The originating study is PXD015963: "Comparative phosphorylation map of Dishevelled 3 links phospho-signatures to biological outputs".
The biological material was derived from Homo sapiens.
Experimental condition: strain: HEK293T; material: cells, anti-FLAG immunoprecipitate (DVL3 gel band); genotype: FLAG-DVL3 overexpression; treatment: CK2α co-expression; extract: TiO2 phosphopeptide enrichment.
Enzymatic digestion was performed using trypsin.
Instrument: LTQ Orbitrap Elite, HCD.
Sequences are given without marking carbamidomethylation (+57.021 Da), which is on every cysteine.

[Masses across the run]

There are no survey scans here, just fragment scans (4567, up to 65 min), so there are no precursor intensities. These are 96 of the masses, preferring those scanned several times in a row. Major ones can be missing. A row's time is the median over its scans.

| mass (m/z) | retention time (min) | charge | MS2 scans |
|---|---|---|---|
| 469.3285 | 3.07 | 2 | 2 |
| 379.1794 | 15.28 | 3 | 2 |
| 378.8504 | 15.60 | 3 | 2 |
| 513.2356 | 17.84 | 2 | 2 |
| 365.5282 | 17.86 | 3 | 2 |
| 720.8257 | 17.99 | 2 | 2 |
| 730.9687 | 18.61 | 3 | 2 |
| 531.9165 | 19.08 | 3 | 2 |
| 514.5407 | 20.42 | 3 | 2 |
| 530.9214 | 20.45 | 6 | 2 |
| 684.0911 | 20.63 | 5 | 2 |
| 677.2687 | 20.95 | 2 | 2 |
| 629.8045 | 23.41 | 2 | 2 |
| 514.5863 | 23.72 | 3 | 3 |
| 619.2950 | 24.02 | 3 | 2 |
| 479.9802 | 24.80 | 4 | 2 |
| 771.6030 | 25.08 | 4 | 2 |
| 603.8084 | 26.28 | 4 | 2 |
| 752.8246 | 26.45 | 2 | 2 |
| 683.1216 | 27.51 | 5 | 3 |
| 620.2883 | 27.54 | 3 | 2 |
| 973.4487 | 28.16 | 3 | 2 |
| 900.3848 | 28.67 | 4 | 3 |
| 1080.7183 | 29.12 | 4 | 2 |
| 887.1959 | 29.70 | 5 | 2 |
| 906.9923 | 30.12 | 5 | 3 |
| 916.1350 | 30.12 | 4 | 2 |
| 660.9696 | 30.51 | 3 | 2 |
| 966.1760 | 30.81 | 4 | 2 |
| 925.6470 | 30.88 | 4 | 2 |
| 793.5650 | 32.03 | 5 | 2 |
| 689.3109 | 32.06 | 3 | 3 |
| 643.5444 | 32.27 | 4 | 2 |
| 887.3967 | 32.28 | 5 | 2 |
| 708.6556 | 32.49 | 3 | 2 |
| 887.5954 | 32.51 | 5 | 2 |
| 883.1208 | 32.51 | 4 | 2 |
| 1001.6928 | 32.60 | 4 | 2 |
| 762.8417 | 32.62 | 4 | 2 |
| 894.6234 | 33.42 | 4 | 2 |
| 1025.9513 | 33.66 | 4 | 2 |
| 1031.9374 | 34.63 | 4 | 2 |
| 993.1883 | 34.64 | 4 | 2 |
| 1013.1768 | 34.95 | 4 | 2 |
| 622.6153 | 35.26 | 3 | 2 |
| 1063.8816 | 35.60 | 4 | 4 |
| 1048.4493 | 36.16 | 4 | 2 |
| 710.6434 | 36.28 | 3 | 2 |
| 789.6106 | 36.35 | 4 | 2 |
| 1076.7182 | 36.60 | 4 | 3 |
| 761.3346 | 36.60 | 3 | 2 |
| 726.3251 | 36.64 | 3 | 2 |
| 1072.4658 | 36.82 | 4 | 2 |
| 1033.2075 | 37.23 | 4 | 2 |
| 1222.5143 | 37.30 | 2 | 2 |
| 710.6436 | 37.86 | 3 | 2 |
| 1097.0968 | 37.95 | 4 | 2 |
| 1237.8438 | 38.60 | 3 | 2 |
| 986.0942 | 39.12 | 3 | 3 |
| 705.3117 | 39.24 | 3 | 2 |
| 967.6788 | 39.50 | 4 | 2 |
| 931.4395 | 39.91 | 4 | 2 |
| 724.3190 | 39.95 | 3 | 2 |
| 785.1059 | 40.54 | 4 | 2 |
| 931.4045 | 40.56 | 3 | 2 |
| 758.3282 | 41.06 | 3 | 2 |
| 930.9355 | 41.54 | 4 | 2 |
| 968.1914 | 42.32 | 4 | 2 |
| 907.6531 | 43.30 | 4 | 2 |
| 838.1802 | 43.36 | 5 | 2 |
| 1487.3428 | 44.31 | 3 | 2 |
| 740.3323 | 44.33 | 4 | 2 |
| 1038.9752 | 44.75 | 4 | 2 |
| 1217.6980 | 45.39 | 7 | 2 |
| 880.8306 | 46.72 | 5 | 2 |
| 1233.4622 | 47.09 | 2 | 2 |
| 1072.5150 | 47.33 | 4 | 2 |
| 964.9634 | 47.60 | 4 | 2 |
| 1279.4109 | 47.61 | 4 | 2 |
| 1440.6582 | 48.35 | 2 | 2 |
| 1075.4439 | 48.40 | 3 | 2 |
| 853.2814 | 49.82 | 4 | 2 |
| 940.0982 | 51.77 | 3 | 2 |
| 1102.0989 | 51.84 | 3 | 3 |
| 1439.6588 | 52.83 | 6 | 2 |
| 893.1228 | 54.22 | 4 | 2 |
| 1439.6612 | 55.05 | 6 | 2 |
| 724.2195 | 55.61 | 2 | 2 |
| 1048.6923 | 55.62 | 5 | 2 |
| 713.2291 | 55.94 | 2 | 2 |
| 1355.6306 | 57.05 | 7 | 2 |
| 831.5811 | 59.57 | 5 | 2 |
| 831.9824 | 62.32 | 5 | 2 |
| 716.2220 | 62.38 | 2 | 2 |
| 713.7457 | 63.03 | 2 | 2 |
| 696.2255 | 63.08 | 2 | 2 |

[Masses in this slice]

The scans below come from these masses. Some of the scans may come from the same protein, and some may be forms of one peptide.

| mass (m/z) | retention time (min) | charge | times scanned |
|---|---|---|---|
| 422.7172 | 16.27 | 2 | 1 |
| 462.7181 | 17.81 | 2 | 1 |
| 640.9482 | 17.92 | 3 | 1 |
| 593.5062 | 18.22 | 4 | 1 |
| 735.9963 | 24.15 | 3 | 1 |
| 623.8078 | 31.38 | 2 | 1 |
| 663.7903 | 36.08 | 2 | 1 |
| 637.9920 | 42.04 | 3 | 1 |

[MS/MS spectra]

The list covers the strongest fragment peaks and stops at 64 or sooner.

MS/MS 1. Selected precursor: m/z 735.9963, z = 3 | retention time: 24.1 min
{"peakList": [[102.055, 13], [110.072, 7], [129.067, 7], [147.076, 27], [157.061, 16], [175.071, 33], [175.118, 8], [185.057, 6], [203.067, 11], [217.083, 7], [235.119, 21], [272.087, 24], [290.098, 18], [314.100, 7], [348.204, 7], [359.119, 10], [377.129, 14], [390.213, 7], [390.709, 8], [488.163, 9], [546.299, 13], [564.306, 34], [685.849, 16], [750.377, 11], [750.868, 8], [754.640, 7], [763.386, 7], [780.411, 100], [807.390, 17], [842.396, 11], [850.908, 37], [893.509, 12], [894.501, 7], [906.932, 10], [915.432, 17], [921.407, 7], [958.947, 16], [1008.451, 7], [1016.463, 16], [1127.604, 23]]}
Candidates:
1) SSDSESNENEPHLPHGVSQR - 99%
From: Zinc phosphodiesterase ELAC protein 2 (ELAC2, Q9BQ52)
Annotation:
y7: 780.411
y15(2+): 850.908
y10(2+): 564.306
b2: 175.071
a2: 147.076
b3-18: 272.087
y10: 1127.604
int PH: 235.119
b3: 290.098
y16(2+): 915.432
y14(2+): 807.390
y12(2+): 685.849
y18(2+): 1016.463
y17(2+): 958.947
b2-18: 157.061
b4: 377.129
y5: 546.299
imm E: 102.055
y13(2+): 750.377
int SD: 203.067
y15-17(2+): 842.396
b4-18: 359.119
b5-18: 488.163
y1: 175.118
y7(2+): 390.709
y3: 390.213
int SE: 217.083
y7-17: 763.386
int PHL: 348.204
imm H: 110.072
int SD-18: 185.057

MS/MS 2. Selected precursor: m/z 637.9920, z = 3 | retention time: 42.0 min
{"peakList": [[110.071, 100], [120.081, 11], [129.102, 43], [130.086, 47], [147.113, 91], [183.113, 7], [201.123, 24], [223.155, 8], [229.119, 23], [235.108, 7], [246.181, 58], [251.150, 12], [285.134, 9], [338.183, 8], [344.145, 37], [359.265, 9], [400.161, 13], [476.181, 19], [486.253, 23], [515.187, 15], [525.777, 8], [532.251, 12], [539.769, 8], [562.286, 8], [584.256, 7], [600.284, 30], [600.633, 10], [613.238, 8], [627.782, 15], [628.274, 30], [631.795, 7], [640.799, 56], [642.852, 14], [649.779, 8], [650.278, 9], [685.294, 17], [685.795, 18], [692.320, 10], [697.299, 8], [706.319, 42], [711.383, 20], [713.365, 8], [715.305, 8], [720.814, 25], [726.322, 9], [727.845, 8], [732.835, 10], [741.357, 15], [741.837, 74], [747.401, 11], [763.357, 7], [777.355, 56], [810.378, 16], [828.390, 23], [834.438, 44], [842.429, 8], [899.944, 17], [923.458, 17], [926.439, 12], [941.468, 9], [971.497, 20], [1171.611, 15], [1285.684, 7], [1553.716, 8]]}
Candidates:
1) LDDFHLSIHSDMAAIVK - 99%
From: Segment polarity protein dishevelled homolog DVL-3 (DVL3, Q92997)
Annotation:
imm H: 110.071
y1: 147.113
b13(2+): 741.837
y2: 246.181
b11(2+): 640.799
b14(2+): 777.355
y1-17: 130.086
y8: 834.438
y1-18: 129.102
b12(2+): 706.319
b3: 344.145
b5: 628.274
a2: 201.123
y9(2+): 486.253
b2: 229.119
b7: 828.390
y13(2+): 711.383
y9: 971.497
b8-18: 923.458
y16(2+): 899.944
b7-18: 810.378
b6: 741.357
y11: 1171.611
int DDFH: 515.187
y12(2+): 642.852
int DFH: 400.161
int HL: 251.150
imm F: 120.081
y7: 747.401
b13-18(2+): 732.835
int FH: 285.134
b8: 941.468
y3: 359.265
a6: 713.365
b9(2+): 539.769
b14: 1553.716
int HL-28: 223.155
y15(2+): 842.429
int HLS: 338.183
b11-18(2+): 631.795

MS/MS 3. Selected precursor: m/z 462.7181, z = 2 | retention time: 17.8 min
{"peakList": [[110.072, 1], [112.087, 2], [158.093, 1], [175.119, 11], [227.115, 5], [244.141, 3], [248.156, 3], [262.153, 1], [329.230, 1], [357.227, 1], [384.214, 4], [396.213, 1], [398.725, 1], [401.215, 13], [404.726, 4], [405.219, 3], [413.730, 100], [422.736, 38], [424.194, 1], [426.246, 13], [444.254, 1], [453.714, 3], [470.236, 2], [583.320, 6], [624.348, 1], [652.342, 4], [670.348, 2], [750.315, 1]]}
Candidates:
1) SRLS(+79.97)PER - 99%
From: Zinc phosphodiesterase ELAC protein 2 (ELAC2, Q9BQ52)
Annotation:
precursor-98(2+): 413.730
b4-98: 426.246
y3: 401.215
y1: 175.119
y5-98: 583.320
b2-17: 227.115
b6-98: 652.342
b2: 244.141
precursor-18(2+): 453.714
y4-98: 470.236
imm R-17: 112.087
y1-17: 158.093
b5-98(2+): 262.153
b6: 750.315
a3: 329.230
b3: 357.227

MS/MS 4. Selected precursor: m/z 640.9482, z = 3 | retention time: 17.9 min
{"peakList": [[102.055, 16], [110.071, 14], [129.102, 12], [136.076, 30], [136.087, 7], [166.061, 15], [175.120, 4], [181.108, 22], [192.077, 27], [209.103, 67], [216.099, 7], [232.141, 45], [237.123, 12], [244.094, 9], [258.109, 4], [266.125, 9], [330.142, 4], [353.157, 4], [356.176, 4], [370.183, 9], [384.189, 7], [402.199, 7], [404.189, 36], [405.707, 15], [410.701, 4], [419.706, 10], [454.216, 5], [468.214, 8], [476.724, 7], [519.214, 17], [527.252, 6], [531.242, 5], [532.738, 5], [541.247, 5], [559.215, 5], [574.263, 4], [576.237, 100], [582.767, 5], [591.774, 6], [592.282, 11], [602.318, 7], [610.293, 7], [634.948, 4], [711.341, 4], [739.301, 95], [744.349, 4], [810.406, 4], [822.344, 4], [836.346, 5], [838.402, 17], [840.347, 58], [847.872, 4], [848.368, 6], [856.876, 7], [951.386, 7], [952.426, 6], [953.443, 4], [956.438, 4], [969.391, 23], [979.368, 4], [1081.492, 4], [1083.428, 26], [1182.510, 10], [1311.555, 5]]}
Candidates:
1) AHGSKEEVNETYGDGDGR - 99%
From: Arf-GAP with GTPase, ANK repeat and PH domain-containing protein 3 (AGAP3, Q96P47)
Annotation:
y6: 576.237
y7: 739.301
b2: 209.103
y8: 840.347
y2: 232.141
y4: 404.189
imm Y: 136.076
y10: 1083.428
y9: 969.391
a2: 181.108
b8: 838.402
y5: 519.214
imm E: 102.055
imm H: 110.071
b6-18: 592.282
b8(2+): 419.706
y11: 1182.510
int NE: 244.094
b3: 266.125
b9-17(2+): 468.214
int NE-28: 216.099
int GSKE: 402.199
y16(2+): 856.876
b6: 610.293
b9(2+): 476.724
y9-18: 951.386
b11(2+): 591.774
y16-17(2+): 848.368
b11-18(2+): 582.767
b16-18(2+): 836.346
b10-17(2+): 532.738
y6-17: 559.215
y12: 1311.555
b10(2+): 541.247
b10: 1081.492
y3-17: 330.142
a8: 810.406
y1: 175.120
b4: 353.157
y16-18(2+): 847.872
b8-18(2+): 410.701
precursor-18(3+): 634.948
y8-18: 822.344

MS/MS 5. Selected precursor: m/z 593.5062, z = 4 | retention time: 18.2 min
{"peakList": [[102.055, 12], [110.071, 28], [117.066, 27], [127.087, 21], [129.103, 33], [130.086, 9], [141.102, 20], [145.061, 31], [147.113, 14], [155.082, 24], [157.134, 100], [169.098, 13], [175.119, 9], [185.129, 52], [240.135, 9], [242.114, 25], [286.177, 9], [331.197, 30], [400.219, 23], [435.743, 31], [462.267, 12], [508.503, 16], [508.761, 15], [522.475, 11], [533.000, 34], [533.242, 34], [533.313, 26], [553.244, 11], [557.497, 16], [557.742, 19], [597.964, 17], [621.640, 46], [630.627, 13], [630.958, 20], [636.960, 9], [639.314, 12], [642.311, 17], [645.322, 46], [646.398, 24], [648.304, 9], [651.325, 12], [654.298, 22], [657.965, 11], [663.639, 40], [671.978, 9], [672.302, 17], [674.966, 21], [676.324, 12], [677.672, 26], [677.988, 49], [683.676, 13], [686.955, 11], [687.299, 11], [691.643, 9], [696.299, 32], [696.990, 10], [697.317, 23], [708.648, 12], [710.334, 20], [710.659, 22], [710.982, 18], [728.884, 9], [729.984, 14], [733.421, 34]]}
Candidates:
1) SGPAAS(+79.97)EHS(+79.97)HRSHHSLASSLR - 50%
2) SGPAAS(+79.97)EHSHRS(+79.97)HHSLASSLR - 40%
3) SGPAASEHS(+79.97)HRS(+79.97)HHSLASSLR - 5%
From: Segment polarity protein dishevelled homolog DVL-3 (DVL3, Q92997)
Annotation (first sequence):
y7: 733.421
y8(2+): 435.743
b2: 145.061
imm H: 110.071
a2: 117.066
b3: 242.114
y19(4+) isotope: 557.742
y19(4+): 557.497
imm E: 102.055
y4: 462.267
y17(3+): 686.955
y13-98(2+): 728.884
y1: 175.119

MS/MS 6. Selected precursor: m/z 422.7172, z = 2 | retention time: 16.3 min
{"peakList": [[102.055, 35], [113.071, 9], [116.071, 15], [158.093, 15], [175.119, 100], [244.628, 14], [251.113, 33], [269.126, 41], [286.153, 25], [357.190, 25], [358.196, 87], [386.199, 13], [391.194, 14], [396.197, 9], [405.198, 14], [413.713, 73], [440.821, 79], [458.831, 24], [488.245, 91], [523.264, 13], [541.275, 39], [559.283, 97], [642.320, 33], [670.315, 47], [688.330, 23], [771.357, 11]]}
Candidates:
1) ERAPSER - 99%
From: Segment polarity protein dishevelled homolog DVL-3 (DVL3, Q92997)
Annotation:
y1: 175.119
y5: 559.283
y4: 488.245
y6(2+): 358.196
precursor-18(2+): 413.713
b6: 670.315
b2-17: 269.126
b5: 541.275
a1: 102.055
a6: 642.320
b3: 357.190
b2: 286.153
y1-17: 158.093
y3: 391.194
y4(2+): 244.628
b5-18: 523.264

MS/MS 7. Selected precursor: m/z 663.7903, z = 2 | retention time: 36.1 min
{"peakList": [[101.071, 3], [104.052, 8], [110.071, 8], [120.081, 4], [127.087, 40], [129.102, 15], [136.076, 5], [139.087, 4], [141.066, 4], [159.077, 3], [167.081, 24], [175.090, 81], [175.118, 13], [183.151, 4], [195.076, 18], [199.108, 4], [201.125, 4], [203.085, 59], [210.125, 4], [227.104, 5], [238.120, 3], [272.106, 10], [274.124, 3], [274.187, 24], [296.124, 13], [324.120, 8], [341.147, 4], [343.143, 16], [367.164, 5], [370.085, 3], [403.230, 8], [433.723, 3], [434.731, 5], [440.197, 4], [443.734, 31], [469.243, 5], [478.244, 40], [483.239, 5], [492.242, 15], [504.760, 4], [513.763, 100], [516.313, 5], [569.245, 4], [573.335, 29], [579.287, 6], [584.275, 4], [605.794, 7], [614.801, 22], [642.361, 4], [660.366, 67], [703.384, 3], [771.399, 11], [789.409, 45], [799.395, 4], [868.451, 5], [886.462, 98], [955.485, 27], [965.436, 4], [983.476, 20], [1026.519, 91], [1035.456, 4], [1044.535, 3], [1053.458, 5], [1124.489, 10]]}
Candidates:
1) AMAS(+79.97)PESGLEVR - 99%
From: Segment polarity protein dishevelled homolog DVL-3 (DVL3, Q92997)
Annotation:
y10-98(2+): 513.763
y8: 886.462
y10-98: 1026.519
a2: 175.090
y6: 660.366
b2: 203.085
y7: 789.409
y9-98(2+): 478.244
y8(2+): 443.734
y5: 573.335
y9-98: 955.485
y2: 274.187
precursor-98(2+): 614.801
b4-98: 343.143
y1: 175.118
y7-18: 771.399
y10: 1124.489
imm M: 104.052
y3: 403.230
y11-98(2+): 579.287
y8-18(2+): 434.731
int PE: 227.104
y8-18: 868.451
y4: 516.313
y9: 1053.458
int PE-28: 199.108
y9-18: 1035.456
b5-98: 440.197
y6-18: 642.361
b3: 274.124
int MAS(+79.97): 370.085

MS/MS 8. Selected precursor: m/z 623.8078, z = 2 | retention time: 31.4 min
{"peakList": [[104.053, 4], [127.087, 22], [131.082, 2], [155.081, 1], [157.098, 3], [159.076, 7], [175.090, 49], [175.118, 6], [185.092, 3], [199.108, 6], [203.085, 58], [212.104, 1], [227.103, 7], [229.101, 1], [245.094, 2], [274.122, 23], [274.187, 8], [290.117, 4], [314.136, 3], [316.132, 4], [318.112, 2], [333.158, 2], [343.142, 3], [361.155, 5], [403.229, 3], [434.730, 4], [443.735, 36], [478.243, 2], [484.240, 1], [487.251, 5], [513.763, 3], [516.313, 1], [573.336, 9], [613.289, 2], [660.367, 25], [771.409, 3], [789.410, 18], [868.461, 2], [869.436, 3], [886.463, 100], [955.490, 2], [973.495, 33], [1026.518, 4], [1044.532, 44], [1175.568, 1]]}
Compared with scan 7, this peptide measures about 79.96 Da lighter. Shared peaks include scan 7's y2, y3, y4, y5, y6, y7, y8 and y8(2+). Shifted by that mass: scan 7's y9 to 973.495, y10 to 1044.532.
Candidates:
1) AMASPESGLEVR - 99%
From: Segment polarity protein dishevelled homolog DVL-3 (DVL3, Q92997)
Annotation:
y8: 886.463
b2: 203.085
a2: 175.090
y10: 1044.532
y8(2+): 443.735
y9: 973.495
y6: 660.367
b3: 274.122
y7: 789.410
y5: 573.336
y2: 274.187
int AS: 159.076
int PE: 227.103
int PE-28: 199.108
y1: 175.118
y9(2+): 487.251
b4: 361.155
y10-18: 1026.518
y8-18(2+): 434.730
int MAS: 290.117
imm M: 104.053
int SPE: 314.136
int SP: 185.092
y3: 403.229
y10-18(2+): 513.763
b4-18: 343.142
y8-17: 869.436
int SP-28: 157.098
int AS-28: 131.082
y9-18(2+): 478.243
a4: 333.158
y9-18: 955.490
y11: 1175.568
y4: 516.313
int PESGL: 484.240

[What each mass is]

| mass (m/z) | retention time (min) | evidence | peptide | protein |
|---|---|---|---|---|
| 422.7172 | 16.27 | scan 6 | ERAPSER | DVL3 |
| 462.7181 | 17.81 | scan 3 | SRLS(+79.97)PER | ELAC2 |
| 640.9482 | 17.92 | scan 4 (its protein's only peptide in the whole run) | AHGSKEEVNETYGDGDGR | AGAP3 (rests on one peptide) |
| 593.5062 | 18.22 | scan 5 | SGPAAS(+79.97)EHS(+79.97)HRSHHSLASSLR (site uncertain) | DVL3 |
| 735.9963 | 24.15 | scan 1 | SSDSESNENEPHLPHGVSQR | ELAC2 |
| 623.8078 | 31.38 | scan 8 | AMASPESGLEVR | DVL3 |
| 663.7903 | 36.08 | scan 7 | AMAS(+79.97)PESGLEVR | DVL3 |
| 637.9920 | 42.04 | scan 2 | LDDFHLSIHSDMAAIVK | DVL3 |

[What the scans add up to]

- Scans 1 and 3: 2 peptides of Zinc phosphodiesterase ELAC protein 2 (ELAC2, Q9BQ52). These scans cover residues 205-231 of its 826 residues.
- Scans 2, 5, 6, 7 and 8: 4 peptides of Segment polarity protein dishevelled homolog DVL-3 (DVL3, Q92997). These scans cover residues 401-429 and 618-645 of its 716 residues.